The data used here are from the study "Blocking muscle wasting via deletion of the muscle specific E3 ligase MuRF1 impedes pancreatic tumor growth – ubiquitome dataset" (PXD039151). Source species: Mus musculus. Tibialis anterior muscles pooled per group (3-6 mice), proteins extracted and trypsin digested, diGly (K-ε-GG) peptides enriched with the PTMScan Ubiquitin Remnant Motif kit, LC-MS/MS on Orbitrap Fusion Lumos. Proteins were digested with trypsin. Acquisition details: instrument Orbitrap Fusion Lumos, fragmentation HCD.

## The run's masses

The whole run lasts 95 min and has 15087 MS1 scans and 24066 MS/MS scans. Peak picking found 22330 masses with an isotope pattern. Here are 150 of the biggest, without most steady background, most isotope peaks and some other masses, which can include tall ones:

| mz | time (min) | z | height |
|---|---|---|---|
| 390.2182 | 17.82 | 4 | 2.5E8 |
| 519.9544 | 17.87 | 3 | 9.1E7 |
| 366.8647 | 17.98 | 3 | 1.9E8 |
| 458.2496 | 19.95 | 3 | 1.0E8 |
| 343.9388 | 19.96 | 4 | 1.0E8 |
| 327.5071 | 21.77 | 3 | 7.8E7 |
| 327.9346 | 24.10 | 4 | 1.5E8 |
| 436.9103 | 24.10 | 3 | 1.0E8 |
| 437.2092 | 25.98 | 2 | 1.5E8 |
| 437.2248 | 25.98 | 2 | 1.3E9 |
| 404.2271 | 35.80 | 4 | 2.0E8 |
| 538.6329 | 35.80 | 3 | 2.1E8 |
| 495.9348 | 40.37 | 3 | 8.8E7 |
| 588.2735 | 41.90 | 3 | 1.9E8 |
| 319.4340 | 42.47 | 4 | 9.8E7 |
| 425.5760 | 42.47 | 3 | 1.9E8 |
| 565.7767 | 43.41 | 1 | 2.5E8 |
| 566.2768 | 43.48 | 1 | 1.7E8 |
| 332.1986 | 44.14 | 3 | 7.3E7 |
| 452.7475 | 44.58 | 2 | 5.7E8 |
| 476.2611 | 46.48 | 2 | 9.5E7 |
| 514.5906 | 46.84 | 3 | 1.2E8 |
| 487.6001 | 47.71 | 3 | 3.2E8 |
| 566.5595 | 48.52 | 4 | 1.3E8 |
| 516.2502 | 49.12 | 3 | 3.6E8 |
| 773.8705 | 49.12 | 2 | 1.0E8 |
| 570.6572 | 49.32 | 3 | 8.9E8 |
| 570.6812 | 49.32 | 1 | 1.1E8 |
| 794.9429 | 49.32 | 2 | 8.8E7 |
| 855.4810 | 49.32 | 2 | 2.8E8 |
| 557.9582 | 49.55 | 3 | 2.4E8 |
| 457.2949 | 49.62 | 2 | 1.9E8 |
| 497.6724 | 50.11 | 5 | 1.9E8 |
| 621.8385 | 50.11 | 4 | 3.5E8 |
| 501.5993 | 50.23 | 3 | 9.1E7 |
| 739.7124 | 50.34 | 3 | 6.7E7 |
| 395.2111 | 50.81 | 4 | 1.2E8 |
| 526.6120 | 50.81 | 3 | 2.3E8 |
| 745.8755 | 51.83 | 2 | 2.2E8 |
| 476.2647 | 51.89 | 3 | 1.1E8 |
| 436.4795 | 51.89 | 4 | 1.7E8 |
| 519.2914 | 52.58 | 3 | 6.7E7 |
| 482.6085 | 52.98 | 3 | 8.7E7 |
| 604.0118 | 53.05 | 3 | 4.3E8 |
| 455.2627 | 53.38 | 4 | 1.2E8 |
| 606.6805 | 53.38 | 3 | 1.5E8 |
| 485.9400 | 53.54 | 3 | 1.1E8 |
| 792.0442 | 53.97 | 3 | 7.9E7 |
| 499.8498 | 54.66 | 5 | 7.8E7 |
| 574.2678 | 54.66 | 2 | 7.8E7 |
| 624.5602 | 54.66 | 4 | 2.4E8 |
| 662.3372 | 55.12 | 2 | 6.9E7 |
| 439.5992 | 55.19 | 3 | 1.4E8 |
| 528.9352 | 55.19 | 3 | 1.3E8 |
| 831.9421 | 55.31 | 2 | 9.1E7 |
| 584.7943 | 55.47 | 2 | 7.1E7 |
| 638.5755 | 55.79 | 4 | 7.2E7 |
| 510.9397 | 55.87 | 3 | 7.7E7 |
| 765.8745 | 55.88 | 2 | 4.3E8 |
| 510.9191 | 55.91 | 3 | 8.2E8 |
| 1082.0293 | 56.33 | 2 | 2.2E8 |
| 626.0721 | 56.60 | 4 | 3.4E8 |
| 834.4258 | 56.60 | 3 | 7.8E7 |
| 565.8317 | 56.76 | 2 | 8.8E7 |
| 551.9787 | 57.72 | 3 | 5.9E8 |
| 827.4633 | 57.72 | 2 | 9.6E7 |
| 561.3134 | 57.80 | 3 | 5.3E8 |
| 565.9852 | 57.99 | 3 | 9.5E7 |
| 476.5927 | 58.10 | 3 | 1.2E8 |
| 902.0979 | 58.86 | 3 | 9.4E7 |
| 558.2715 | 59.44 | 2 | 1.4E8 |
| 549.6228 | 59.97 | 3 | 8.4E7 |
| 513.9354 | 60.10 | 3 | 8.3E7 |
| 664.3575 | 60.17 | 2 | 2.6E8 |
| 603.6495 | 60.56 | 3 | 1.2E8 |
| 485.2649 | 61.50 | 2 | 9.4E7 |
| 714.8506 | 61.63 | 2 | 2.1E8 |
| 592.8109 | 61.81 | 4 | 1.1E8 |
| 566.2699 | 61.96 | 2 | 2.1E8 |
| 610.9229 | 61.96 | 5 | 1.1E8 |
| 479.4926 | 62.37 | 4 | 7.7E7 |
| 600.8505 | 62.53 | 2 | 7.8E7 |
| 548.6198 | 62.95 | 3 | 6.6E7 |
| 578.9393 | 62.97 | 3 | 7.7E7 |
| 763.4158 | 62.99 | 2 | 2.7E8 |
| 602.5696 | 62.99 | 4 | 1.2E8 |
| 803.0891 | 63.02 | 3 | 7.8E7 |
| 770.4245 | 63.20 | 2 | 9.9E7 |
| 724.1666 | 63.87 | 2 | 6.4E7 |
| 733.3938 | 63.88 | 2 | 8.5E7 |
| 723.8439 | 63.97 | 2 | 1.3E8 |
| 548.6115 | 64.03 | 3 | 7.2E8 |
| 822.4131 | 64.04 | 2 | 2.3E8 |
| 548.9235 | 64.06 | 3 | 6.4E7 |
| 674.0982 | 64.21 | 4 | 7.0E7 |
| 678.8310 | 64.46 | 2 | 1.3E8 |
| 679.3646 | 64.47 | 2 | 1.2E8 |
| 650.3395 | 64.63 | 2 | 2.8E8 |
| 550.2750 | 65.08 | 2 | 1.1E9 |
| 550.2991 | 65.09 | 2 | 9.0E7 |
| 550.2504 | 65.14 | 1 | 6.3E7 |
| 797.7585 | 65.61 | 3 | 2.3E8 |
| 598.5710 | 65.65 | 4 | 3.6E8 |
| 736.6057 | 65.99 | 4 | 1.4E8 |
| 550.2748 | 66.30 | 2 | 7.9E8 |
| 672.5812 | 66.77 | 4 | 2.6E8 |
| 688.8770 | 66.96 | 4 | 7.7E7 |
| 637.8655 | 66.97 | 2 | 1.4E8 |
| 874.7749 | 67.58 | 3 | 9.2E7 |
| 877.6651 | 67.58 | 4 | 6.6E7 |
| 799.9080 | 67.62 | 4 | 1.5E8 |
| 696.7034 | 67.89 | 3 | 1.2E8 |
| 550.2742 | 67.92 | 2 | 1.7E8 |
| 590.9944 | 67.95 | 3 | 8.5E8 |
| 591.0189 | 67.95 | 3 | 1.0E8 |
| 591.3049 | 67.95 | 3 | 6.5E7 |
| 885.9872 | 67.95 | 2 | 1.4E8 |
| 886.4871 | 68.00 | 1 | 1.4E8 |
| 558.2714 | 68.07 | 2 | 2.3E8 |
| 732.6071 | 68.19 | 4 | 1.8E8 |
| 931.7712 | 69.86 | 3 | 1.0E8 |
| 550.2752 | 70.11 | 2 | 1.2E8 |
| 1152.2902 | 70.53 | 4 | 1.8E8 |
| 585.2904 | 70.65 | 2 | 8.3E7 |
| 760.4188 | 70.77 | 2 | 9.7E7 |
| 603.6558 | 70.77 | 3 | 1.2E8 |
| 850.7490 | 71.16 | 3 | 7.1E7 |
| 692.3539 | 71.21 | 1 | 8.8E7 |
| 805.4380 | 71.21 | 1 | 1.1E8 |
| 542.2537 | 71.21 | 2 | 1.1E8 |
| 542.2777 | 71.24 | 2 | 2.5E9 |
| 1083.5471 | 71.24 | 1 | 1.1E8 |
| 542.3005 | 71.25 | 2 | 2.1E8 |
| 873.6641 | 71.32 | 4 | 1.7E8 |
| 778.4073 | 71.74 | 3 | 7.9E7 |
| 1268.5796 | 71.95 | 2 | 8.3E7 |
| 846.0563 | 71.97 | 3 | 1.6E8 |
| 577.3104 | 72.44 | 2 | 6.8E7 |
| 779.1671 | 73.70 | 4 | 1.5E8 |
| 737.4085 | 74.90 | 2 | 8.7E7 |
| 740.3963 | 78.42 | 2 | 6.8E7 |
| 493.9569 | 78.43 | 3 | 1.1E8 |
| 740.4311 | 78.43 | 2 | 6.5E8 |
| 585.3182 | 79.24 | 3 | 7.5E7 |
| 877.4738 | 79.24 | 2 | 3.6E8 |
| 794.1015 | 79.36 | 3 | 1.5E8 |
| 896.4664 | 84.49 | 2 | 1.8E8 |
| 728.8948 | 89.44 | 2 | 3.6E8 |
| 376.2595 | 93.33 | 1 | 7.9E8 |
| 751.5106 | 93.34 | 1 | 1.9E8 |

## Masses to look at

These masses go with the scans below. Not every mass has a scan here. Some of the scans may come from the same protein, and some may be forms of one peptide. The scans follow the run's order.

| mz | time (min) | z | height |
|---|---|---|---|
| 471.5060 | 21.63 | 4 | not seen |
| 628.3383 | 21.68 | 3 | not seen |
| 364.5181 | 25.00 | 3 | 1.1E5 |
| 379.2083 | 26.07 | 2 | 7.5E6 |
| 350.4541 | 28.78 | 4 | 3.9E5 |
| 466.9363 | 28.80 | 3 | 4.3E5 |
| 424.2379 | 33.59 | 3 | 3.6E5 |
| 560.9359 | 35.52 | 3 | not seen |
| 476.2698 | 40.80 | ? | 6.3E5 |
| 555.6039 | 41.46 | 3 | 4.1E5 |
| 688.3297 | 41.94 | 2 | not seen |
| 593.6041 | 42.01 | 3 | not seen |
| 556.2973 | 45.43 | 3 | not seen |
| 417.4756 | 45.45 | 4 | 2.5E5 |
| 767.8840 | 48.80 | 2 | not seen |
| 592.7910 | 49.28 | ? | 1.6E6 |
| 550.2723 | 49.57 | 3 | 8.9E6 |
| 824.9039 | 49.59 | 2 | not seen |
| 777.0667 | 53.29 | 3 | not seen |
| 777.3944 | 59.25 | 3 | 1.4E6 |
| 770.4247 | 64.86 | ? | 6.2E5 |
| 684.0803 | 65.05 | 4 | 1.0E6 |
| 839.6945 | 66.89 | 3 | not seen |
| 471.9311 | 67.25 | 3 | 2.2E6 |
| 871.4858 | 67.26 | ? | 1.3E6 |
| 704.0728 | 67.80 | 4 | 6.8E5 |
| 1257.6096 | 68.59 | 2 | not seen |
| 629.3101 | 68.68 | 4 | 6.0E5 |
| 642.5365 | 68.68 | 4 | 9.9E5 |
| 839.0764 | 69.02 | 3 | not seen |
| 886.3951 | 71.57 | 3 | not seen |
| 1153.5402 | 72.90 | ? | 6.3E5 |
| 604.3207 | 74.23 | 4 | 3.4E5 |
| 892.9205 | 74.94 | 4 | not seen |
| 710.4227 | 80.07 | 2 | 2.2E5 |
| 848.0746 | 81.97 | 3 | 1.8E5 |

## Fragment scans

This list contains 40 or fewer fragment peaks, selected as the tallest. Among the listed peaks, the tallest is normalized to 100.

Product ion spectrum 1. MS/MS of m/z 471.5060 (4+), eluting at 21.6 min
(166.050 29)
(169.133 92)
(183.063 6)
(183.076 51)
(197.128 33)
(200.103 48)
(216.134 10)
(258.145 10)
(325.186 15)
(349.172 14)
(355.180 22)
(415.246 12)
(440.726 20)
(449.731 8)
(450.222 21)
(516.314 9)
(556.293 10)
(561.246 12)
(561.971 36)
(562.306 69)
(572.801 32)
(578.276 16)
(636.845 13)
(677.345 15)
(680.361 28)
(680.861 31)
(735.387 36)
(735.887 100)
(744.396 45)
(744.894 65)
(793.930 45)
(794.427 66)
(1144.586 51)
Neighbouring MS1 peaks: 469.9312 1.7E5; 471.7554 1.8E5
Proposed sequence: AQPVQSKPQK(gg)VQTSDK (prob. 0.95)
From: Isoform 2 of PDZ and LIM domain protein 7 (Pdlim7, Q3TJD7-2)
Assigned peaks: internal PV-CO at 169.13, b2-NH3+ at 183.08, internal PV at 197.13, b2+ at 200.10, internal SK at 216.13, internal QPV at 325.19, y3+ at 349.17, y4+ at 450.22, y5-NH3+ at 561.25, y14+++ at 561.97, y14+++ M+1 at 562.31, y9++ at 572.80, y5+ at 578.28, y10++ at 636.85, y6+ at 677.35, y11++ at 680.36, y11++ M+1 at 680.86, y12-H2O++ at 735.39, y12-NH3++ at 735.89, y12++ at 744.40, y12++ M+1 at 744.89, y13++ at 793.93, y13++ M+1 at 794.43, y9+ at 1144.59

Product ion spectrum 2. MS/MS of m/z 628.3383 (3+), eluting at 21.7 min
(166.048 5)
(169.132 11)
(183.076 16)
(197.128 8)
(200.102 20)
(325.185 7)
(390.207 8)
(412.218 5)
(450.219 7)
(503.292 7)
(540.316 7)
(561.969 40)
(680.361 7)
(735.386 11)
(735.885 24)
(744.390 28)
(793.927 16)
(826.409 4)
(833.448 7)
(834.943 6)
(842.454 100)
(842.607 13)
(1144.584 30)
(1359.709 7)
The same neutral mass as scan 1, at another charge and at about the same time. Recurring here: scan 1's b2+, y4+, y9+, y11++, y12++, y13++ and y14+++.
Proposed sequence: AQPVQSKPQK(gg)VQTSDK (prob. 0.85)
From: Isoform 2 of PDZ and LIM domain protein 7 (Pdlim7, Q3TJD7-2)
Assigned peaks: internal PV-CO at 169.13, b2-NH3+ at 183.08, internal PV at 197.13, b2+ at 200.10, internal QPV at 325.19, internal PVQS at 412.22, y4+ at 450.22, y14+++ at 561.97, y11++ at 680.36, y12-H2O++ at 735.39, y12-NH3++ at 735.89, y12++ at 744.39, y13++ at 793.93, y14-H2O++ at 833.45, y14++ at 842.45, y9+ at 1144.58, y11+ at 1359.71

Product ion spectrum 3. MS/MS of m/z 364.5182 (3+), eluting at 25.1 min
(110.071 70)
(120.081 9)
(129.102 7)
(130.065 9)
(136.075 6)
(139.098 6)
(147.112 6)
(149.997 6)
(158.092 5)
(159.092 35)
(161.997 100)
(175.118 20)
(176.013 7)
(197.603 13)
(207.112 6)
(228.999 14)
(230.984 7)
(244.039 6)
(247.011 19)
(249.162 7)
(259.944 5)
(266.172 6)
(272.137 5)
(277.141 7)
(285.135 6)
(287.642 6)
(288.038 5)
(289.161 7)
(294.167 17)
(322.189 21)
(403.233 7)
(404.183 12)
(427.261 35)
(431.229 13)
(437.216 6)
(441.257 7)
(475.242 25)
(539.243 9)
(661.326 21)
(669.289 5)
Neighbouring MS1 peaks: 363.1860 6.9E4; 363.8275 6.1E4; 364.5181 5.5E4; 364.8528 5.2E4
Proposed sequence: RHHWWNR (prob. 0.99)
From: FUN14 domain-containing protein 1 (Fundc1, Q9DB70)
Assigned peaks: Imm-H at 110.07, y1-NH3+ at 158.09, Imm-W at 159.09, y1+ at 175.12, b3-H2O++ at 207.11, a2+ at 266.17, y2-NH3+ at 272.14, b2-NH3+ at 277.14, y2+ at 289.16, b2+ at 294.17, a3+ at 403.23, b3+ at 431.23, y3+ at 475.24, y4+ at 661.33

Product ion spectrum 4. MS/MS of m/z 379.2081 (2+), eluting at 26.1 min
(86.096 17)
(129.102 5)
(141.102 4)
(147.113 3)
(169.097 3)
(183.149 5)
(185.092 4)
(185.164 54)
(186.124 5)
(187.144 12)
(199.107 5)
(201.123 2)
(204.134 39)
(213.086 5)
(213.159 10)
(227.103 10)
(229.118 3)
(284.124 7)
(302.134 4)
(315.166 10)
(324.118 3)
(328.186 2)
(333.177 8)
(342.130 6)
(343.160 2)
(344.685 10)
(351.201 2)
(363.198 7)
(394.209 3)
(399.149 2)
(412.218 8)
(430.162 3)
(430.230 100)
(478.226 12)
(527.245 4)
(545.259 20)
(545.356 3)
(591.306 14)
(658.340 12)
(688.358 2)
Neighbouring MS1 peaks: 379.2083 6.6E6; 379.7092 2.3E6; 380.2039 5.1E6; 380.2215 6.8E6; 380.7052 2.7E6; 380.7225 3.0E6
Proposed sequence: VLDPEGK (prob. 0.99)
From: Myosin regulatory light chain 11 (Myl11, P97457) (or a close relative)
Assigned peaks: Imm-L/I at 86.10, y1-H2O+ at 129.10, y1+ at 147.11, internal DP-CO at 185.09, a2+ at 185.16, y2-H2O+ at 186.12, internal PE-CO at 199.11, internal LD-CO at 201.12, y2+ at 204.13, internal DP at 213.09, b2+ at 213.16, internal PE at 227.10, internal LD at 229.12, internal PEG at 284.12, y3-H2O+ at 315.17, internal DPE-H2O at 324.12, b3+ at 328.19, y3+ at 333.18, internal DPE at 342.13, internal DPEG at 399.15, y4-H2O+ at 412.22, y4+ at 430.23, y5-H2O+ at 527.25, y5+ at 545.26, y6+ at 658.34

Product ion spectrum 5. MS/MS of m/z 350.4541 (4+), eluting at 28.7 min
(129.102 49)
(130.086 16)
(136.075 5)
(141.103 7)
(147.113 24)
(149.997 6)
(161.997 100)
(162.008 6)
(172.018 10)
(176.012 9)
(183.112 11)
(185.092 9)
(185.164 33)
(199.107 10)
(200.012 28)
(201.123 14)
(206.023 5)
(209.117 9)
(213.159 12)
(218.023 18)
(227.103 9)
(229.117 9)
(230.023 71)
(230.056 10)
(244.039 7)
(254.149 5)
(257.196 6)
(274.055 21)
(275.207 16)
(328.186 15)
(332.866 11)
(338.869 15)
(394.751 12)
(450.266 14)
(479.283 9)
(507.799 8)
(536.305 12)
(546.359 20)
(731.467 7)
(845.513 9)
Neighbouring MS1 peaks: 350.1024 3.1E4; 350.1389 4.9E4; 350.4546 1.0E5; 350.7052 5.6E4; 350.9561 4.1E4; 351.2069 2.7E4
Relative to scan 4, this peptide measures about 641.39 Da heavier. The peaks in common include scan 4's b2+, b3+ and y1+. Shifted by that mass: that scan's y2+ to 845.51 (y7+ here).
Proposed sequence: VLDPEGK(gg)GTIKK (prob. 0.99)
From: Myosin regulatory light chain 11 (Myl11, P97457)
Assigned peaks: y1-H2O+ at 129.10, y1-NH3+ at 130.09, y1+ at 147.11, a2+ at 185.16, b2+ at 213.16, y2-H2O+ at 257.20, y2+ at 275.21, b3+ at 328.19, y6++ at 394.75, y9++ at 536.31, y5+ at 546.36, y7+ at 845.51

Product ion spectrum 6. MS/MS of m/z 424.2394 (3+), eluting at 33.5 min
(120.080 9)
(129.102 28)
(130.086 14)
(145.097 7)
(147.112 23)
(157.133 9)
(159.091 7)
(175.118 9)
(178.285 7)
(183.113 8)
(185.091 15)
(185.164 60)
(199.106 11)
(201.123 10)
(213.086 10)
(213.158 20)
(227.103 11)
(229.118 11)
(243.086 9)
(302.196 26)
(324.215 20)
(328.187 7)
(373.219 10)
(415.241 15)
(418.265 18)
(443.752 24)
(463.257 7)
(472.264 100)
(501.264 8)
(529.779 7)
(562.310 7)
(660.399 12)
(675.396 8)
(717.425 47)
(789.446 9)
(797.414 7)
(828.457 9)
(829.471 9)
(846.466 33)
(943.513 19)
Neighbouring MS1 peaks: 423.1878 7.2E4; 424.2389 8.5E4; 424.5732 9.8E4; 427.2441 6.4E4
Compared with scan 5, this peptide measures about 128.09 Da lighter. Recurring here: that scan's b2+, b3+ and y1+. Shifted by that mass, divided by the ion's charge: that scan's y5+ to 418.27 (y4+ here), y7+ to 717.43 (y6+ here), y9++ to 472.26 (y8++ here).
Proposed sequence: VLDPEGK(gg)GTIK (prob. 0.99)
From: Myosin regulatory light chain 11 (Myl11, P97457)
Assigned peaks: y1-H2O+ at 129.10, y1-NH3+ at 130.09, y1+ at 147.11, internal DP-CO at 185.09, a2+ at 185.16, internal PE-CO at 199.11, y4-NH3++ at 201.12, internal DP at 213.09, b2+ at 213.16, internal PE at 227.10, internal LD at 229.12, b3+ at 328.19, y4+ at 418.27, y8-H2O++ at 463.26, y8++ at 472.26, y9++ at 529.78, y5+ at 660.40, y6+ at 717.43, y7-H2O+ at 828.46, y7+ at 846.47, y8+ at 943.51

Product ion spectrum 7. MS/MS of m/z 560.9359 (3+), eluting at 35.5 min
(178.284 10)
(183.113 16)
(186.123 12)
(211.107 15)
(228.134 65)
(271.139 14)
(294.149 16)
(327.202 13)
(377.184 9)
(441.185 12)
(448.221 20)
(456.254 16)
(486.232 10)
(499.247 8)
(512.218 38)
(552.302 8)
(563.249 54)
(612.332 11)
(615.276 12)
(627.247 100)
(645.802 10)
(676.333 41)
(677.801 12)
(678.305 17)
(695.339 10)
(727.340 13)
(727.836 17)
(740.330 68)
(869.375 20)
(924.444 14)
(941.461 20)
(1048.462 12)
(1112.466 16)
Proposed sequence: LNVK(gg)NEELDAM(ox)M(ox)K (prob. 0.99)
From: Myosin regulatory light chain 11 (Myl11, P97457)
Assigned peaks: b2-NH3+ at 211.11, b2+ at 228.13, y2+ at 294.15, b3+ at 327.20, y3-CH4SO+ at 377.18, y3+ at 441.19, y4-CH4SO+ at 448.22, internal NVK(gg) at 456.25, internal K(gg)NE at 486.23, y4+ at 512.22, y5-CH4SO+ at 563.25, internal K(gg)NEE at 615.28, y5+ at 627.25, y10-CH4SO++ at 645.80, y6-CH4SO+ at 676.33, y10++ at 677.80, y10++ M+1 at 678.31, y11-CH4SO++ at 695.34, y11++ at 727.34, y11++ M+1 at 727.84, y6+ at 740.33, y7+ at 869.38, b7-NH3+ at 924.44, b7+ at 941.46, y9-CH4SO+ at 1048.46, y9+ at 1112.47

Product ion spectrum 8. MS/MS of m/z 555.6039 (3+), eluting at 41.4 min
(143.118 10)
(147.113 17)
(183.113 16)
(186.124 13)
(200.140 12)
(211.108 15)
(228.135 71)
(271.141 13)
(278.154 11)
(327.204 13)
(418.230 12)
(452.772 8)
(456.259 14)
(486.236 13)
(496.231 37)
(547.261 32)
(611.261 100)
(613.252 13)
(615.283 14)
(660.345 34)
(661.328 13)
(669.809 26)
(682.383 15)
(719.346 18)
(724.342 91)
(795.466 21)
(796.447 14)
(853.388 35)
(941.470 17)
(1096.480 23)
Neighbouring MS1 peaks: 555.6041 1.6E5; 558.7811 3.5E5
Relative to scan 7, this peptide measures about 16.00 Da lighter. Shared peaks include scan 7's b2+, b3+ and b7+. Shifted by that mass: that scan's y2+ to 278.15, y4+ to 496.23, y5+ to 611.26, y6+ to 724.34, y7+ to 853.39.
Proposed sequence: LNVK(gg)NEELDAM(ox)MK (prob. 0.90) or LNVK(gg)NEELDAMM(ox)K (prob. 0.05)
From: Myosin regulatory light chain 11 (Myl11, P97457)
Assigned peaks under the best match: y1+ at 147.11, a2+ at 200.14, b2-NH3+ at 211.11, b2+ at 228.14, y2+ at 278.15, b3+ at 327.20, internal NVK(gg) at 456.26, internal K(gg)NE at 486.24, y4+ at 496.23, y5-CH4SO+ at 547.26, y5+ at 611.26, y6-CH4SO+ at 660.35, y10++ at 669.81, y11++ at 719.35, y6+ at 724.34, y7+ at 853.39, b7+ at 941.47, y9+ at 1096.48

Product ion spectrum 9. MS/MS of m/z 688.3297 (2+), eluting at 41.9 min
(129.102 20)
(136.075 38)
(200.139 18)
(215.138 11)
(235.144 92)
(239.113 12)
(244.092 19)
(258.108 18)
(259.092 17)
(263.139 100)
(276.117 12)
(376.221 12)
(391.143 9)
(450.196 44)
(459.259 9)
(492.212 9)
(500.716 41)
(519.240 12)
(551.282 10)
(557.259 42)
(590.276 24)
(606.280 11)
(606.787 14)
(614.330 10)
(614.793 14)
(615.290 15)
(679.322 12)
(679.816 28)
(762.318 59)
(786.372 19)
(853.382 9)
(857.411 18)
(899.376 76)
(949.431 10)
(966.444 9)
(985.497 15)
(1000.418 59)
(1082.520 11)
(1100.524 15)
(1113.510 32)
Proposed sequence: YVITHGDAKDQE (prob. 0.99)
From: Myosin regulatory light chain 11 (Myl11, P97457)
Assigned peaks: Imm-Y at 136.08, internal AK at 200.14, internal IT at 215.14, a2+ at 235.14, internal TH at 239.11, internal DQ at 244.09, y2-H2O+ at 258.11, y2-NH3+ at 259.09, b2+ at 263.14, y2+ at 276.12, b3+ at 376.22, y3+ at 391.14, y8++ at 450.20, b4-H2O+ at 459.26, y9-NH3++ at 492.21, y9++ at 500.72, y4+ at 519.24, y10++ at 557.26, y5+ at 590.28, b11-NH3++ at 606.28, y11++ at 606.79, b5+ at 614.33, b11++ at 614.79, b11++ M+1 at 615.29, p-H2O++ at 679.32, p-NH3++ at 679.82, y7+ at 762.32, b7+ at 786.37, b8+ at 857.41, y8+ at 899.38, b9+ at 985.50, y9+ at 1000.42, b10-H2O+ at 1082.52, b10+ at 1100.52, y10+ at 1113.51

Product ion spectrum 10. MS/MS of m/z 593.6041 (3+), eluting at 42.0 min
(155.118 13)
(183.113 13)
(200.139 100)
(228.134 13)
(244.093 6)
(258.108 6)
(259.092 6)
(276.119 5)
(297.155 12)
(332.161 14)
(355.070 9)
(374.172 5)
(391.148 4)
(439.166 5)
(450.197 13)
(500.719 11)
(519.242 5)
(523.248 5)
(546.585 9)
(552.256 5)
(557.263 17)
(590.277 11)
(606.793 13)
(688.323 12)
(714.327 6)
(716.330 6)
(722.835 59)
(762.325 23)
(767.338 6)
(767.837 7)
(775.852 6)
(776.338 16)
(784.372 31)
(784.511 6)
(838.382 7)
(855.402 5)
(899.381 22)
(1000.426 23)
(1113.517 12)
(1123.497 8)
Proposed sequence: unknown

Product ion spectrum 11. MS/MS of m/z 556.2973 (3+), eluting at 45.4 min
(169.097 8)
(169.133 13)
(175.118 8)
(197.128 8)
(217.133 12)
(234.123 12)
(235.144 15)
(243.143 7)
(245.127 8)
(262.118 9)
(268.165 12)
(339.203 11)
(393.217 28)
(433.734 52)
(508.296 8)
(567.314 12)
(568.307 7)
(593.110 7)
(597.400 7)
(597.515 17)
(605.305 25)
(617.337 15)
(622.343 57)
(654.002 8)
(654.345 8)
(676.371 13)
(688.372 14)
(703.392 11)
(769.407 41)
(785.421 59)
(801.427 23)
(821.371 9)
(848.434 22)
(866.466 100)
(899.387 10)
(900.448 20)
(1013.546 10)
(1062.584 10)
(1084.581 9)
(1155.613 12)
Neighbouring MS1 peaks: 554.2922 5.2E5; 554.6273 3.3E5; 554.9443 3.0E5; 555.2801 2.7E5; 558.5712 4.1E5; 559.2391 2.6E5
Proposed sequence: NFNKTPVPFGGPHVR (prob. 0.99)
From: Myozenin-3 (Myoz3, Q8R4E4)
Assigned peaks: internal PV-CO at 169.13, y1+ at 175.12, internal PV at 197.13, internal PF-CO at 217.13, a2+ at 234.12, internal NK at 243.14, internal PF at 245.13, b2+ at 262.12, y8++ at 433.73, y4+ at 508.30, b5+ at 605.31, y6+ at 622.34, y13++ at 703.39, y7+ at 769.41, b7+ at 801.43, y8+ at 866.47, y10+ at 1062.58

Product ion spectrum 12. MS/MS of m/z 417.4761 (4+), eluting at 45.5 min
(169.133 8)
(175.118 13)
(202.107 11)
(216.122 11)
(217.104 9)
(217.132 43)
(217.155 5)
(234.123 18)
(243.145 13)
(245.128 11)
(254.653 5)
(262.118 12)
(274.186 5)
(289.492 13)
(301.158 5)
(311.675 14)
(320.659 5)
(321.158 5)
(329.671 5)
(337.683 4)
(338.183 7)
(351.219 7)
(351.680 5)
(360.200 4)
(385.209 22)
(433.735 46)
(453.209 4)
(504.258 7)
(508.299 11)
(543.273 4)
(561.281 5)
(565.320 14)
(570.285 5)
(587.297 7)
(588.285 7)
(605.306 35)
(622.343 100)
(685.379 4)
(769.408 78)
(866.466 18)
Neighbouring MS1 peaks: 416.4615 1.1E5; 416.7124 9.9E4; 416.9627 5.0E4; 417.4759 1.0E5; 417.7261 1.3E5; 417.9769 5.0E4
Same neutral mass as scan 11, in a different charge state and at about the same time. The peaks in common include that scan's b2+, b5+, y1+, y4+, y6+, y7+, y8+ and y8++.
Proposed sequence: NFNKTPVPFGGPHVR (prob. 0.99)
From: Myozenin-3 (Myoz3, Q8R4E4)
Assigned peaks: y1+ at 175.12, internal PF-CO at 217.13, a2+ at 234.12, internal NK at 243.15, internal PF at 245.13, y4++ at 254.65, b2+ at 262.12, y2+ at 274.19, y8+++ at 289.49, y6++ at 311.68, b6++ at 351.68, y7++ at 385.21, y8++ at 433.74, b4+ at 504.26, y4+ at 508.30, b10-NH3++ at 543.27, y5+ at 565.32, b5-H2O+ at 587.30, b5-NH3+ at 588.29, b5+ at 605.31, y6+ at 622.34, y7+ at 769.41, y8+ at 866.47

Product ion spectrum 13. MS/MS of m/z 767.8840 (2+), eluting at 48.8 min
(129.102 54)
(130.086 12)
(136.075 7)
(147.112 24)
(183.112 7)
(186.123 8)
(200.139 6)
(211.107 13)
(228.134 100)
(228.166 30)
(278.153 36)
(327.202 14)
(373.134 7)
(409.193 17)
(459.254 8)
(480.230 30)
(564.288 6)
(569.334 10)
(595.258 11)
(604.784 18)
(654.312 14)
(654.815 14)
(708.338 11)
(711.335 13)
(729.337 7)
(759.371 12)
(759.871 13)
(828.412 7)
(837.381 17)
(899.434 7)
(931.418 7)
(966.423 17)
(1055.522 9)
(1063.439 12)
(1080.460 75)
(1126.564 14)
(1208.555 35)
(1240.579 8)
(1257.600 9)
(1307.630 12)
Against scan 8, this peptide measures about 130.04 Da lighter. Recurring here: that scan's b2+, b3+, y1+ and y2+. Moved by the same mass, divided by the ion's charge: scan 8's y9+ to 966.42 (y8+ here), y10++ to 604.78, y11++ to 654.31.
Proposed sequence: LNVKNEELDAMMK (prob. 0.99)
From: Myosin regulatory light chain 11 (Myl11, P97457)
Assigned peaks: y1-H2O+ at 129.10, y1-NH3+ at 130.09, y1+ at 147.11, a2+ at 200.14, b2-NH3+ at 211.11, b2+ at 228.13, y2+ at 278.15, b3+ at 327.20, internal NEE at 373.13, y3+ at 409.19, y4+ at 480.23, b5+ at 569.33, y5+ at 595.26, y10++ at 604.78, y11++ at 654.31, y11++ M+1 at 654.82, y6+ at 708.34, y12++ at 711.34, p-NH3++ at 759.37, p-NH3++ M+1 at 759.87, y7+ at 837.38, y8+ at 966.42, b9+ at 1055.52, y9-NH3+ at 1063.44, y9+ at 1080.46, b10+ at 1126.56, y10+ at 1208.56, b11-NH3+ at 1240.58, b11+ at 1257.60, y11+ at 1307.63

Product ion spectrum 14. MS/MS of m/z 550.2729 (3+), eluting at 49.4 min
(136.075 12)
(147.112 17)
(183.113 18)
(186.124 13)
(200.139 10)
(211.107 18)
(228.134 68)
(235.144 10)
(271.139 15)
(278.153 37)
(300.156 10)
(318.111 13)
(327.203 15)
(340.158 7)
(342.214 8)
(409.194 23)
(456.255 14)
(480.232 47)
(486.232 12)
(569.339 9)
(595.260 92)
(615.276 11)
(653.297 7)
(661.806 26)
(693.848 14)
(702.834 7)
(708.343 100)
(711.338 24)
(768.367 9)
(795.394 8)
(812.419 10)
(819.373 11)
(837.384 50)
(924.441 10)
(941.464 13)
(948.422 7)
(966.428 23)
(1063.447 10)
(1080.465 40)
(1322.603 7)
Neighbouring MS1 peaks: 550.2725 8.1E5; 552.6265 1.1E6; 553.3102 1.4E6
Compared with scan 8, the neutral mass is about 15.99 Da lighter. Recurring here: scan 8's b2+, b3+, b7+, y1+ and y2+. Shifted by that mass: that scan's y4+ to 480.23, y5+ to 595.26, y6+ to 708.34, y7+ to 837.38, y9+ to 1080.47.
Proposed sequence: LNVK(gg)NEELDAMMK (prob. 0.99)
From: Myosin regulatory light chain 11 (Myl11, P97457)
Assigned peaks: y1+ at 147.11, a2+ at 200.14, b2-NH3+ at 211.11, b2+ at 228.13, y2+ at 278.15, internal LDA at 300.16, internal DAM at 318.11, b3+ at 327.20, internal VK(gg) at 342.21, y3+ at 409.19, internal NVK(gg) at 456.26, y4+ at 480.23, internal K(gg)NE at 486.23, b4+ at 569.34, y5+ at 595.26, internal K(gg)NEE at 615.28, y10-NH3++ at 653.30, y10++ at 661.81, y11-NH3++ at 702.83, y6+ at 708.34, y11++ at 711.34, y12++ at 768.37, b6-NH3+ at 795.39, b6+ at 812.42, y7-H2O+ at 819.37, y7+ at 837.38, b7-NH3+ at 924.44, b7+ at 941.46, y8-H2O+ at 948.42, y8+ at 966.43, y9-NH3+ at 1063.45, y9+ at 1080.47, y10+ at 1322.60

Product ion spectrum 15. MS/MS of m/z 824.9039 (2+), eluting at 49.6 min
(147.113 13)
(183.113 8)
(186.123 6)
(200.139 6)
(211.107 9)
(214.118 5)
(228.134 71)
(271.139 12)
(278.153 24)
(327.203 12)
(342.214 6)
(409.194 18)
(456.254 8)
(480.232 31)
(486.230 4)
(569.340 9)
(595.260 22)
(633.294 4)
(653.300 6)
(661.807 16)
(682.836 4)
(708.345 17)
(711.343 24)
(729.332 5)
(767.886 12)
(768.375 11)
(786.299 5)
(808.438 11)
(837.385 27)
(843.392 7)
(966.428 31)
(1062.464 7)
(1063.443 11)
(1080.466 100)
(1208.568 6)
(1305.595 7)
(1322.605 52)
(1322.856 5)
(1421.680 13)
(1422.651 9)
Same neutral mass as scan 14, at another charge and at about the same time. Shared peaks include scan 14's y5+, y6+, y7+, y8+, y9+, y10+, y10++ and y11++.
Proposed sequence: LNVK(gg)NEELDAMMK (prob. 0.99)
From: Myosin regulatory light chain 11 (Myl11, P97457)
Assigned peaks: y1+ at 147.11, internal NV-CO at 186.12, a2+ at 200.14, b2-NH3+ at 211.11, internal NV at 214.12, b2+ at 228.13, y2+ at 278.15, b3+ at 327.20, internal VK(gg) at 342.21, y3+ at 409.19, internal NVK(gg) at 456.25, y4+ at 480.23, internal K(gg)NE at 486.23, b4+ at 569.34, y5+ at 595.26, y10-NH3++ at 653.30, y10++ at 661.81, y6+ at 708.35, y11++ at 711.34, y7+ at 837.39, y8+ at 966.43, y9-H2O+ at 1062.46, y9-NH3+ at 1063.44, y9+ at 1080.47, y10-NH3+ at 1305.60, y10+ at 1322.61, y11+ at 1421.68

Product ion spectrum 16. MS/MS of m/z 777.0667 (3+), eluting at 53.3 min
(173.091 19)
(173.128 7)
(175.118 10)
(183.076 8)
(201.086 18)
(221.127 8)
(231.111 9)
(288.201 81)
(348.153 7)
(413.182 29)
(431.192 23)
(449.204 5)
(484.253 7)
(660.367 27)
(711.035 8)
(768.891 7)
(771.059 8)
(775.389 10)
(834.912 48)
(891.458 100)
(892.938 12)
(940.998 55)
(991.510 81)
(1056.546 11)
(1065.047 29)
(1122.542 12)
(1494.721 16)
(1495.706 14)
Proposed sequence: EAFTVIDQNRD(-h2o)GIIDKEDLR (prob. 0.20) or EAFTVID(-h2o)QNRDGIIDKEDLR (prob. 0.20)
From: Myosin regulatory light chain 11 (Myl11, P97457), if the peptide is right
Assigned peaks under the best match: a2+ at 173.09, y1+ at 175.12, b2-H2O+ at 183.08, b2+ at 201.09, y2+ at 288.20, b3+ at 348.15, b4-H2O+ at 431.19, b4+ at 449.20, y5+ at 660.37, b14-H2O++ at 768.89, p-H2O+++ at 771.06, y6+ at 775.39, y14++ at 834.91, y15++ at 891.46, y16++ at 941.00, y17++ at 991.51, y18-NH3++ at 1056.55, y18++ at 1065.05

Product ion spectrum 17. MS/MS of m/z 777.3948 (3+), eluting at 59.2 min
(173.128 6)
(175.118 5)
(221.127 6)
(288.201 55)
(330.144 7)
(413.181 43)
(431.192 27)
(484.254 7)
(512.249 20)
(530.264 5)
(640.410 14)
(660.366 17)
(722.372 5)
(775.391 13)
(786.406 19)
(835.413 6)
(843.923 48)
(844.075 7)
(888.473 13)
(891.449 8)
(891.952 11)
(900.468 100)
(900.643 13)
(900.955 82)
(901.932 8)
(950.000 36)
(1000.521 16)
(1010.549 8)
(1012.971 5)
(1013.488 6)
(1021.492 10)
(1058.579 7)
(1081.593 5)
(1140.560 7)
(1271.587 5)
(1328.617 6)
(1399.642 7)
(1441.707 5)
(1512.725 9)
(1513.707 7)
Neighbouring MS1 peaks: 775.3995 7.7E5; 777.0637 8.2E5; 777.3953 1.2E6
Proposed sequence: no reliable match

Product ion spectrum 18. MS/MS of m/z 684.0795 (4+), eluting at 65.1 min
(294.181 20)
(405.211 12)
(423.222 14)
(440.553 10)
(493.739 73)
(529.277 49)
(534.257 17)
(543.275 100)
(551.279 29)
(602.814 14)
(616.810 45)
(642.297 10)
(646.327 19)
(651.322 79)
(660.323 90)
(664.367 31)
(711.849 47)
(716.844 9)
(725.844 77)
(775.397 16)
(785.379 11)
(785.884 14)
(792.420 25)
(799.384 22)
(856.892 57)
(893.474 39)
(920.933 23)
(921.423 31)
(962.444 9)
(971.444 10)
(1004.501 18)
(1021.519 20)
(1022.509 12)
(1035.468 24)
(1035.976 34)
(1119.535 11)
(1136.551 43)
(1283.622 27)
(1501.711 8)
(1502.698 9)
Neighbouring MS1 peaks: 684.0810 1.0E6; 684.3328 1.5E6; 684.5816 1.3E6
Proposed sequence: RRAGAEGSSNVFSMFDQTQIQEFK (prob. 0.99)
From: Myosin regulatory light chain 11 (Myl11, P97457)
Assigned peaks: y2+ at 294.18, y3-H2O+ at 405.21, y3+ at 423.22, b13+++ at 440.55, b10++ at 493.74, y4-NH3+ at 534.26, b11++ at 543.28, y4+ at 551.28, b12++ at 616.81, b13-H2O++ at 651.32, b13++ at 660.32, y5+ at 664.37, b14-H2O++ at 716.84, b14++ at 725.84, y6-NH3+ at 775.40, y6+ at 792.42, b15++ at 799.38, b16++ at 856.89, y7+ at 893.47, b17++ at 920.93, b18-H2O++ at 962.44, b18++ at 971.44, y8-NH3+ at 1004.50, y8+ at 1021.52, b19++ at 1035.47, b19++ M+1 at 1035.98, y9-NH3+ at 1119.54, y9+ at 1136.55, y10+ at 1283.62, y12+ at 1501.71

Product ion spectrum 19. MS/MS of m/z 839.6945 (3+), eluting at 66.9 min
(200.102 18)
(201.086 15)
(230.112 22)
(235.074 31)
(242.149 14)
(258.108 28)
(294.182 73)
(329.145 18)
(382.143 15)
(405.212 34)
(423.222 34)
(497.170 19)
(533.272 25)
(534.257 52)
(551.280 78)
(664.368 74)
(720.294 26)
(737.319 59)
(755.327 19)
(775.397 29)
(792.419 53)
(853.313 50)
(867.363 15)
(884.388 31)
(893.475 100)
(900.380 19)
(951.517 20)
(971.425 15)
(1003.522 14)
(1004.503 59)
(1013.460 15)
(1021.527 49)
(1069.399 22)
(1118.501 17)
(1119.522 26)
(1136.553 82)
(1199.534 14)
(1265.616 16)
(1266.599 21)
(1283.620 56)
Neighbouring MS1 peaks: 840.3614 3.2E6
Against scan 18, this peptide measures about 216.23 Da lighter. The peaks in common include scan 18's y3+, y4+, y5+, y6+, y7+, y8+, y9+ and y10+.
Proposed sequence: AGAEGSS(ph)NVFSM(ox)FDQTQIQEFK (prob. 0.55) or AGAEGS(ph)SNVFSM(ox)FDQTQIQEFK (prob. 0.40)
From: Myosin regulatory light chain 11 (Myl11, P97457)
Assigned peaks under the best match: b3+ at 200.10, internal AE at 201.09, internal QT at 230.11, internal SM(ox) at 235.07, internal QI at 242.15, internal QE at 258.11, y2+ at 294.18, b4+ at 329.15, internal FSM(ox) at 382.14, y3-H2O+ at 405.21, y3+ at 423.22, internal SM(ox)FD at 497.17, y4-H2O+ at 533.27, y4-NH3+ at 534.26, y4+ at 551.28, y5+ at 664.37, b9-H3PO4+ at 755.33, y6-NH3+ at 775.40, y6+ at 792.42, b9+ at 853.31, y7+ at 893.48, y8-H2O+ at 1003.52, y8-NH3+ at 1004.50, y8+ at 1021.53, b11-H2O+ at 1069.40, y9-NH3+ at 1119.52, y9+ at 1136.55, y10-H2O+ at 1265.62, y10-NH3+ at 1266.60, y10+ at 1283.62

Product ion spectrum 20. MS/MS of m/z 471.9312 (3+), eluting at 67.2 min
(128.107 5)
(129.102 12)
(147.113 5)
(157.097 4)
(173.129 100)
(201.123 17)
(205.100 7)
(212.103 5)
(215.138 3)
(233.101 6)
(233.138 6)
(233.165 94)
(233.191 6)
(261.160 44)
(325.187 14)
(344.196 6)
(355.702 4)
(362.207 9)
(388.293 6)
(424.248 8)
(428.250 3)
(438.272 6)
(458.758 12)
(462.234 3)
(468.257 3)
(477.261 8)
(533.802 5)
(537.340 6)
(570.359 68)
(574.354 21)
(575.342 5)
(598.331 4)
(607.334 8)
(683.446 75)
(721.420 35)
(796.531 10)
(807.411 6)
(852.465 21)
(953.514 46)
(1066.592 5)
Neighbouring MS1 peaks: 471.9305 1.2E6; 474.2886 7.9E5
Proposed sequence: TVFLTMFGEKLK (prob. 0.99)
From: Myosin regulatory light chain 11 (Myl11, P97457) (or a close relative)
Assigned peaks: y1-H2O+ at 129.10, y1+ at 147.11, a2+ at 173.13, b2+ at 201.12, internal FLT-H2O at 344.20, internal FLT at 362.21, y3+ at 388.29, internal GEKL at 428.25, internal FGEK at 462.23, y8-H2O++ at 468.26, y8++ at 477.26, y9++ at 533.80, y5+ at 574.35, y10-H2O++ at 598.33, y10++ at 607.33, y6+ at 721.42, y7+ at 852.47, y8+ at 953.51, y9+ at 1066.59

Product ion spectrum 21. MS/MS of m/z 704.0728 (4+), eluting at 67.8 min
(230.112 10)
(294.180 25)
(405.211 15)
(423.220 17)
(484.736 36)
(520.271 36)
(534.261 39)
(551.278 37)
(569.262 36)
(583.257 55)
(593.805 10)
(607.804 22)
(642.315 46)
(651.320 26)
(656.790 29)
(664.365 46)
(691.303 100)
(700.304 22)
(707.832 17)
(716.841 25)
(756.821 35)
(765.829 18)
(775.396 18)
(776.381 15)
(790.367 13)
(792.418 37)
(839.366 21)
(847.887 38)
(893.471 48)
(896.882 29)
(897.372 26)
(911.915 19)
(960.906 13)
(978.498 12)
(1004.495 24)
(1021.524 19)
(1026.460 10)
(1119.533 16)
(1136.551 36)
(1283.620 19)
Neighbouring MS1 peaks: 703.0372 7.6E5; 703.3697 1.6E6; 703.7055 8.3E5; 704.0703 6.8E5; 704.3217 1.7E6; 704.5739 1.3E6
Proposed sequence: RRAGAEGS(ph)SNVFSMFDQTQIQEFK (prob. 0.50) or RRAGAEGSS(ph)NVFSMFDQTQIQEFK (prob. 0.45)
From: Myosin regulatory light chain 11 (Myl11, P97457)
Assigned peaks under the best match: internal QT at 230.11, y2+ at 294.18, y3-H2O+ at 405.21, y3+ at 423.22, b10-H3PO4++ at 484.74, y4-NH3+ at 534.26, y4+ at 551.28, b11++ at 583.26, b12-H3PO4++ at 607.80, y10++ at 642.32, b13-H3PO4++ at 651.32, b12++ at 656.79, y5+ at 664.37, b13-H2O++ at 691.30, b13++ at 700.30, y11++ at 707.83, b14-H3PO4++ at 716.84, b14-H2O++ at 756.82, b14++ at 765.83, y6-NH3+ at 775.40, b15-H3PO4++ at 790.37, y6+ at 792.42, b15++ at 839.37, b16-H3PO4++ at 847.89, y7+ at 893.47, b16++ at 896.88, b17-H3PO4++ at 911.92, b17++ at 960.91, y8-NH3+ at 1004.50, y8+ at 1021.52, b19-H3PO4++ at 1026.46, y9-NH3+ at 1119.53, y9+ at 1136.55, y10+ at 1283.62

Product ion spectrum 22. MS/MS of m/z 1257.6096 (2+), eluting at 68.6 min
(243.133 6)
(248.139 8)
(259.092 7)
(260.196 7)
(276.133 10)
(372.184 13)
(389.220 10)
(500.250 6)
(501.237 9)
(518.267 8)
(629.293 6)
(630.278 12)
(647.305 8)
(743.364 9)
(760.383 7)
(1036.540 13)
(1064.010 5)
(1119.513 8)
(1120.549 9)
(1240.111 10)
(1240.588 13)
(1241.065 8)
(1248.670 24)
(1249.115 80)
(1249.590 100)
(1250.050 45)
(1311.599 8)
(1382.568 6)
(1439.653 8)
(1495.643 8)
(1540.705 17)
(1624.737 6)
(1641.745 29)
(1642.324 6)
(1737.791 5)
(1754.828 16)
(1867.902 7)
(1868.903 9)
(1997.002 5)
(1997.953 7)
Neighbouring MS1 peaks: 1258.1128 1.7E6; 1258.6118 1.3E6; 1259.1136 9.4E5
Proposed sequence: QFLEELLTTQC(cam)DRFSQEEIK (prob. 0.99)
From: Myosin regulatory light chain 11 (Myl11, P97457)
Assigned peaks: internal LE at 243.13, a2+ at 248.14, internal EE at 259.09, y2+ at 260.20, b2+ at 276.13, b3+ at 389.22, b4-H2O+ at 500.25, b4-NH3+ at 501.24, b4+ at 518.27, b5-H2O+ at 629.29, b5-NH3+ at 630.28, b5+ at 647.31, b6-NH3+ at 743.36, b6+ at 760.38, y8+ at 1036.54, b18-NH3++ at 1119.51, p-NH3++ at 1249.12, y10+ at 1311.60, y11+ at 1439.65, y12+ at 1540.71, y13-NH3+ at 1624.74, y13+ at 1641.75, y14-NH3+ at 1737.79, y14+ at 1754.83, y15+ at 1867.90, b15+ at 1868.90

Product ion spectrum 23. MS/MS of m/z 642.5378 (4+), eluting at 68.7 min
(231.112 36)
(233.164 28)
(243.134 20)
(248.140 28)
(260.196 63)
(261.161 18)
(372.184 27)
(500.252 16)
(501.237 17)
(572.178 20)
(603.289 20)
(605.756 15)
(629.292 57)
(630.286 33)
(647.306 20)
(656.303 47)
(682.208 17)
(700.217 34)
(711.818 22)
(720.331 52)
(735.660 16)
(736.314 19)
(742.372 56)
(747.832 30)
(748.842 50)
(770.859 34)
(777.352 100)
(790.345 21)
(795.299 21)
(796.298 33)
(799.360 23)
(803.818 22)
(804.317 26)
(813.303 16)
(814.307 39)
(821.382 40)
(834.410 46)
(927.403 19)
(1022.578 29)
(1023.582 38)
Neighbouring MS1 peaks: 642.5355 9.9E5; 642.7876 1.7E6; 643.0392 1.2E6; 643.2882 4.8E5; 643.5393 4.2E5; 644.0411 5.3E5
Proposed sequence: QFLEELLTTQC(cam)DRFSQEEIK + an iron(III) ion in place of three protons (+52.911 Da) (site open) (prob. 0.40)
From: Myosin regulatory light chain 11 (Myl11, P97457), if the peptide is right
Assigned peaks: a2+ at 248.14, y2+ at 260.20, y10-H2O++ at 647.31, y10++ at 656.30, b5-H2O+ at 682.21, b5+ at 700.22, y11-NH3++ at 711.82, y11++ at 720.33, y12++ at 770.86, b6-H2O+ at 795.30, b6+ at 813.30, y13++ at 821.38

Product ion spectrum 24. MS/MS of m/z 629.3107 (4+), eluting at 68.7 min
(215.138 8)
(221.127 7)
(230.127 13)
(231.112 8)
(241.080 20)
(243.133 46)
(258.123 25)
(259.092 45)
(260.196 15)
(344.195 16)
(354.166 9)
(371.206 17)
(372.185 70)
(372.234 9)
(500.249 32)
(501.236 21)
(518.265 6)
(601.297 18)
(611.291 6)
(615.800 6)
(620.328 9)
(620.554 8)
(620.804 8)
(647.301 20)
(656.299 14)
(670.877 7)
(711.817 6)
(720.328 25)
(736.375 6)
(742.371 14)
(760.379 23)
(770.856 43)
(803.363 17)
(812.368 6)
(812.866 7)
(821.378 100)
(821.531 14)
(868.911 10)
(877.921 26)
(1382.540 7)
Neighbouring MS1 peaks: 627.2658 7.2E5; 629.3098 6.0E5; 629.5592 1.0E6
The same neutral mass as scan 22, in a different charge state and at about the same time. The peaks in common include that scan's b4+, b5+, b6+ and y2+.
Proposed sequence: QFLEELLTTQC(cam)DRFSQEEIK (prob. 0.90)
From: Myosin regulatory light chain 11 (Myl11, P97457)
Assigned peaks: internal LT at 215.14, internal EE-H2O at 241.08, internal LE at 243.13, b2-H2O+ at 258.12, internal EE at 259.09, y2+ at 260.20, b3-H2O+ at 371.21, b4-H2O+ at 500.25, b4-NH3+ at 501.24, b4+ at 518.27, b5+ at 647.30, y10++ at 656.30, y11-NH3++ at 711.82, y11++ at 720.33, b6-H2O+ at 742.37, b6+ at 760.38, y12++ at 770.86, y13-H2O++ at 812.37, y13-NH3++ at 812.87, y13++ at 821.38, y14-H2O++ at 868.91, y14++ at 877.92

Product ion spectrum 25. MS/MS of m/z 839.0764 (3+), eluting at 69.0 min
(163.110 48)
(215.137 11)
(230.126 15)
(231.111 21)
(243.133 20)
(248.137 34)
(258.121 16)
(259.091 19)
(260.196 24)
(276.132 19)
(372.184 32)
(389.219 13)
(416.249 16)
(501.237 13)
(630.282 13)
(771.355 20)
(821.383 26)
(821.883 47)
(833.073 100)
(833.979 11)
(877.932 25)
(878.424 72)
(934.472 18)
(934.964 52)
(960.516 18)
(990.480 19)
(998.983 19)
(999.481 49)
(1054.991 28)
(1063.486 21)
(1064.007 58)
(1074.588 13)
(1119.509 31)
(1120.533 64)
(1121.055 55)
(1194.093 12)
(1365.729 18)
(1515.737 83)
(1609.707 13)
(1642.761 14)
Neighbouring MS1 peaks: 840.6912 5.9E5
Proposed sequence: QFLEELLTTQC(cam)DRFSQ(deam)EEIK (prob. 0.45) or QFLEELLTTQ(deam)C(cam)DRFSQEEIK (prob. 0.35)
From: Myosin regulatory light chain 11 (Myl11, P97457), if the peptide is right
Assigned peaks under the best match: a2+ at 248.14, b2-H2O+ at 258.12, y2+ at 260.20, b2+ at 276.13, internal LEE at 372.18, b3+ at 389.22, b4-NH3+ at 501.24, b5-NH3+ at 630.28, y12++ at 771.36, y13++ at 821.88, p-H2O+++ at 833.07, y14++ at 878.42, b15++ at 934.96, b16-H2O++ at 990.48, b16++ at 999.48, b17-H2O++ at 1054.99, b17++ at 1064.01, b18-H2O++ at 1119.51, y18++ at 1120.53, y19++ at 1194.09, y13+ at 1642.76

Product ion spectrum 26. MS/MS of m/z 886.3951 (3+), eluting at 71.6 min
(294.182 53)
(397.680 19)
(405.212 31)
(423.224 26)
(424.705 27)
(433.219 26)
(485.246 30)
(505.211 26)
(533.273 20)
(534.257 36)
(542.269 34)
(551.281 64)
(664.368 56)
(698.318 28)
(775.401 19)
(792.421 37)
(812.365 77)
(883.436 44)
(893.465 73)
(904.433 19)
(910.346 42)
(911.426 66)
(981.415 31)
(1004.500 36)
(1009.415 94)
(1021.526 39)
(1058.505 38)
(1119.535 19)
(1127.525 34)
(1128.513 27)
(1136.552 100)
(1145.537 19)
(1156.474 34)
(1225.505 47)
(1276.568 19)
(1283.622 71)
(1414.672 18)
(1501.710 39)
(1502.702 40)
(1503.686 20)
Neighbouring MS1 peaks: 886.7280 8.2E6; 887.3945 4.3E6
Relative to scan 18, this peptide measures about 76.13 Da lighter. The peaks in common include that scan's y4+, y5+, y6+, y7+, y8+, y9+, y10+ and y12+. Shifted by that mass, divided by the ion's charge: scan 18's b11++ to 505.21 (b10++ here).
Proposed sequence: RAGAEGS(ph)SNVFSMFDQTQIQEFK (prob. 0.70) or RAGAEGSS(ph)NVFSMFDQTQIQEFK (prob. 0.30)
From: Myosin regulatory light chain 11 (Myl11, P97457)
Assigned peaks under the best match: y2+ at 294.18, y3-H2O+ at 405.21, y3+ at 423.22, b5+ at 485.25, b10++ at 505.21, y4-H2O+ at 533.27, y4-NH3+ at 534.26, b6+ at 542.27, y4+ at 551.28, y5+ at 664.37, b8-H3PO4+ at 698.32, y6-NH3+ at 775.40, y6+ at 792.42, b9-H3PO4+ at 812.37, y7+ at 893.47, b9+ at 910.35, b10-H3PO4+ at 911.43, a10+ at 981.42, y8-NH3+ at 1004.50, b10+ at 1009.42, y8+ at 1021.53, b11-H3PO4+ at 1058.51, y9-NH3+ at 1119.54, y9+ at 1136.55, b12-H3PO4+ at 1145.54, b11+ at 1156.47, b12-H2O+ at 1225.51, b13-H3PO4+ at 1276.57, y10+ at 1283.62, y11+ at 1414.67, y12+ at 1501.71, y12+ M+1 at 1502.70

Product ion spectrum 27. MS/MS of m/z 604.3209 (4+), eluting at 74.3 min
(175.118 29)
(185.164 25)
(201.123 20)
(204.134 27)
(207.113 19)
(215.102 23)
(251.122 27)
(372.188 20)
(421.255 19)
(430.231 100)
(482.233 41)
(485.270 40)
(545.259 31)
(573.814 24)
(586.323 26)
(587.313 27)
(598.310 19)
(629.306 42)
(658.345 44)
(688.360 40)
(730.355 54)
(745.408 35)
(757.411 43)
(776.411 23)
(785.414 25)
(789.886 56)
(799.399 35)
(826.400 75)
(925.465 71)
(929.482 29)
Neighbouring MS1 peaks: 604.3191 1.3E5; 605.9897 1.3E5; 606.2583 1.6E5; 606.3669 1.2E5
Proposed sequence: LKGADPEDVITGAFK(gg)VLDPEGK isolated at M+1 (prob. 0.90)
From: Myosin regulatory light chain 11 (Myl11, P97457)
Assigned peaks: y2+ at 204.13, internal DV at 215.10, internal KGAD at 372.19, y4+ at 430.23, b5+ at 485.27, y5+ at 545.26, y9++ at 573.81, y6+ at 658.35, y12++ at 688.36, y7+ at 757.41, b8+ at 826.40, b9+ at 925.47

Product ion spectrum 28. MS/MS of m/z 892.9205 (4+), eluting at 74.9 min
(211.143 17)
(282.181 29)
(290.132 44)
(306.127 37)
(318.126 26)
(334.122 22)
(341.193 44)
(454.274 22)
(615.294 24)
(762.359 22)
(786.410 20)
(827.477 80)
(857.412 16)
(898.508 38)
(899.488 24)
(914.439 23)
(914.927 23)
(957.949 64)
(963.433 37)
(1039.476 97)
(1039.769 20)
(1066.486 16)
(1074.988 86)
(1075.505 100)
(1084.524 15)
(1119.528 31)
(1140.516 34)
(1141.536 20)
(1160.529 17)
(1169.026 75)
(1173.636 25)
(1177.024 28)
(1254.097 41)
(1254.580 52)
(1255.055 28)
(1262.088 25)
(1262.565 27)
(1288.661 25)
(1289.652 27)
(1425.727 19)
Proposed sequence: M(ox)WPLAFGSGVGLGMAYSNC(cam)QHDFQAPYLLHGK (prob. 0.99)
From: MICOS complex subunit Mic10 (Micos10, Q7TNS2)
Assigned peaks: internal PL at 211.14, internal PLA at 282.18, a2+ at 306.13, b2+ at 334.12, y3+ at 341.19, y4+ at 454.27, b5+ at 615.29, b6+ at 762.36, y7+ at 827.48, y14++ at 857.41, y8+ at 898.51, y15++ at 914.44, y16++ at 957.95, b9+ at 963.43, y17++ at 1039.48, y18-NH3++ at 1066.49, y18++ at 1074.99, b11+ at 1119.53, y19++ at 1140.52, b31+++ at 1141.54, y20-NH3++ at 1160.53, y20++ at 1169.03, y10+ at 1173.64, y22++ at 1254.10, y11+ at 1288.66, b13+ at 1289.65, y12+ at 1425.73

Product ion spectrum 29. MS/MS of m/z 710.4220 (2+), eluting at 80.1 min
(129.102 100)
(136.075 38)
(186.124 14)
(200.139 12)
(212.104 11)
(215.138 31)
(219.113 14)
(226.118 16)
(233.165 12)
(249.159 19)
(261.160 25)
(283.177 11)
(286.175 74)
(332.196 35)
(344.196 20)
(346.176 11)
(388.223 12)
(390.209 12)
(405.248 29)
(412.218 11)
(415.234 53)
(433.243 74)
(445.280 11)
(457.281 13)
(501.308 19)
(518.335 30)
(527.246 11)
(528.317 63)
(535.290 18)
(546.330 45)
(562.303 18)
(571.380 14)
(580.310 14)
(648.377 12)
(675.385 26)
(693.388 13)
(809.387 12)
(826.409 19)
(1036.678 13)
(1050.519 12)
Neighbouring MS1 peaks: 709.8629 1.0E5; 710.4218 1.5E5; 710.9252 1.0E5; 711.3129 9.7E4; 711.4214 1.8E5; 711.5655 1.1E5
Proposed sequence: KVEFLKQIANTK isolated at M+1 (prob. 0.45) or KAFITSTRQIVR (prob. 0.05)
From: FACT complex subunit SPT16 (Supt16h, Q920B9), if the peptide is right
Assigned peaks under the best match: y1-H2O+ at 129.10, y3-H2O+ at 344.20, y4-H2O+ at 415.23, y4+ at 433.24, y5-H2O+ at 528.32, y5+ at 546.33

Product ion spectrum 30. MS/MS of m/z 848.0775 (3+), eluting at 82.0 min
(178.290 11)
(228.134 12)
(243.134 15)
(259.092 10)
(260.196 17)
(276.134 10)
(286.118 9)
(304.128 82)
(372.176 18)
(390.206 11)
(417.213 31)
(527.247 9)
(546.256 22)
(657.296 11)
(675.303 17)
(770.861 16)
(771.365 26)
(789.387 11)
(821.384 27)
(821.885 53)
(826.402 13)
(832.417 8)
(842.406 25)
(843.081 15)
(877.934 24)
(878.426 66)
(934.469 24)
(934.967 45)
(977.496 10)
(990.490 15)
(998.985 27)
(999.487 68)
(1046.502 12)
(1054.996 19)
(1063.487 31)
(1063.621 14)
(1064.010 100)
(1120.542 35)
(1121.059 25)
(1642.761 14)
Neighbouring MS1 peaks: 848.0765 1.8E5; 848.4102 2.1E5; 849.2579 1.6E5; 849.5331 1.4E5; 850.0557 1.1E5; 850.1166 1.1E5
Proposed sequence: (fo)-QFLEELLTTQC(cam)DRFSQEEIK (prob. 0.40)
From: Myosin regulatory light chain 11 (Myl11, P97457), if the peptide is right
Assigned peaks: internal LE at 243.13, internal EE at 259.09, y2+ at 260.20, a2+ at 276.13, b2-H2O+ at 286.12, b2+ at 304.13, internal LEE at 372.18, b3+ at 417.21, b4+ at 546.26, b5-H2O+ at 657.30, b5+ at 675.30, y12++ at 770.86, b6-NH3+ at 771.37, y13++ at 821.38, y13++ M+1 at 821.89, p-NH3+++ at 842.41, y14++ at 877.93, y15++ at 934.47, y15++ M+1 at 934.97, y16-NH3++ at 990.49, y16++ at 998.99, y17-NH3++ at 1055.00, y17++ at 1063.49

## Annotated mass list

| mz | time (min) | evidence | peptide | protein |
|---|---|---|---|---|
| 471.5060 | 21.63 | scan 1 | AQPVQSKPQK(gg)VQTSDK | Pdlim7 |
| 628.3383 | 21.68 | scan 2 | AQPVQSKPQK(gg)VQTSDK | Pdlim7 |
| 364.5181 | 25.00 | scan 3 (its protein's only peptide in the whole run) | RHHWWNR | Fundc1 (rests on one peptide) |
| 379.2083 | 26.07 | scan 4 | VLDPEGK | Myl11 (or a close relative) |
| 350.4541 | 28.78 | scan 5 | VLDPEGK(gg)GTIKK | Myl11 |
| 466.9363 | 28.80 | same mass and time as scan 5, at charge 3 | VLDPEGK(gg)GTIKK | Myl11 |
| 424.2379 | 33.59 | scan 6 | VLDPEGK(gg)GTIK | Myl11 |
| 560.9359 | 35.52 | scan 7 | LNVK(gg)NEELDAM(ox)M(ox)K | Myl11 |
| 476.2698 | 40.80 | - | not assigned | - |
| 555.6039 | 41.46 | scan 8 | LNVK(gg)NEELDAM(ox)MK (site uncertain) | Myl11 |
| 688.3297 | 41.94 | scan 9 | YVITHGDAKDQE | Myl11 |
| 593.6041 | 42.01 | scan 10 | not assigned | - |
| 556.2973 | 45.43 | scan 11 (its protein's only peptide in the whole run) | NFNKTPVPFGGPHVR | Myoz3 (rests on one peptide) |
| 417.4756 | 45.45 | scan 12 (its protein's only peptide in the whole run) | NFNKTPVPFGGPHVR | Myoz3 (rests on one peptide) |
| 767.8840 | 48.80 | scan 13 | LNVKNEELDAMMK | Myl11 |
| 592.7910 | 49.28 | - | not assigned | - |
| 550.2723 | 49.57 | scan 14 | LNVK(gg)NEELDAMMK | Myl11 |
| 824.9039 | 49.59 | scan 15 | LNVK(gg)NEELDAMMK | Myl11 |
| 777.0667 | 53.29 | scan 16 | EAFTVIDQNRD(-h2o)GIIDKEDLR (only a guess) | Myl11, if the peptide is right |
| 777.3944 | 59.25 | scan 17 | not assigned | - |
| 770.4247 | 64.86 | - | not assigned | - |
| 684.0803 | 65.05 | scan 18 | RRAGAEGSSNVFSMFDQTQIQEFK | Myl11 |
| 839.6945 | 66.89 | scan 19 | AGAEGSS(ph)NVFSM(ox)FDQTQIQEFK (site uncertain) | Myl11 |
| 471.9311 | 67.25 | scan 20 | TVFLTMFGEKLK | Myl11 (or a close relative) |
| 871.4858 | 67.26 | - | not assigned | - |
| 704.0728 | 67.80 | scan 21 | RRAGAEGS(ph)SNVFSMFDQTQIQEFK (site uncertain) | Myl11 |
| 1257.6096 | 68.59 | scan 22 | QFLEELLTTQC(cam)DRFSQEEIK | Myl11 |
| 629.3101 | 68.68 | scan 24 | QFLEELLTTQC(cam)DRFSQEEIK | Myl11 |
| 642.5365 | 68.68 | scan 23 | QFLEELLTTQC(cam)DRFSQEEIK with an iron(III) ion in place of three protons (+52.911 Da); the site is not settled (only a guess) | Myl11, if the peptide is right |
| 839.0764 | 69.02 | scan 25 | QFLEELLTTQC(cam)DRFSQ(deam)EEIK (only a guess) | Myl11, if the peptide is right |
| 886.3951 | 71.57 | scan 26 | RAGAEGS(ph)SNVFSMFDQTQIQEFK (site uncertain) | Myl11 |
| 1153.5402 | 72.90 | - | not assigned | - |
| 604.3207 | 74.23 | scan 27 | LKGADPEDVITGAFK(gg)VLDPEGK isolated at M+1 | Myl11 |
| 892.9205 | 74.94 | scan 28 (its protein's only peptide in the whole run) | M(ox)WPLAFGSGVGLGMAYSNC(cam)QHDFQAPYLLHGK | Micos10 (rests on one peptide) |
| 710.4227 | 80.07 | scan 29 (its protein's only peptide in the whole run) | KVEFLKQIANTK isolated at M+1 (only a guess) | Supt16h, if the peptide is right (rests on one peptide) |
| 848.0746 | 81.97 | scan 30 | (fo)-QFLEELLTTQC(cam)DRFSQEEIK (only a guess) | Myl11, if the peptide is right |

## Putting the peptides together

- Scans 4, 5, 6, 7, 8, 9, 13, 14, 15, 18, 19, 20, 21, 22, 24, 26 and 27: 11 peptides of Myosin regulatory light chain 11 (Myl11, P97457). These scans cover residues 8-31, 60-72, 81-137 and 158-169 of its 169 residues. 2 of the peptides could also come from a close relative. Scans 16, 23, 25 and 30 may belong here too.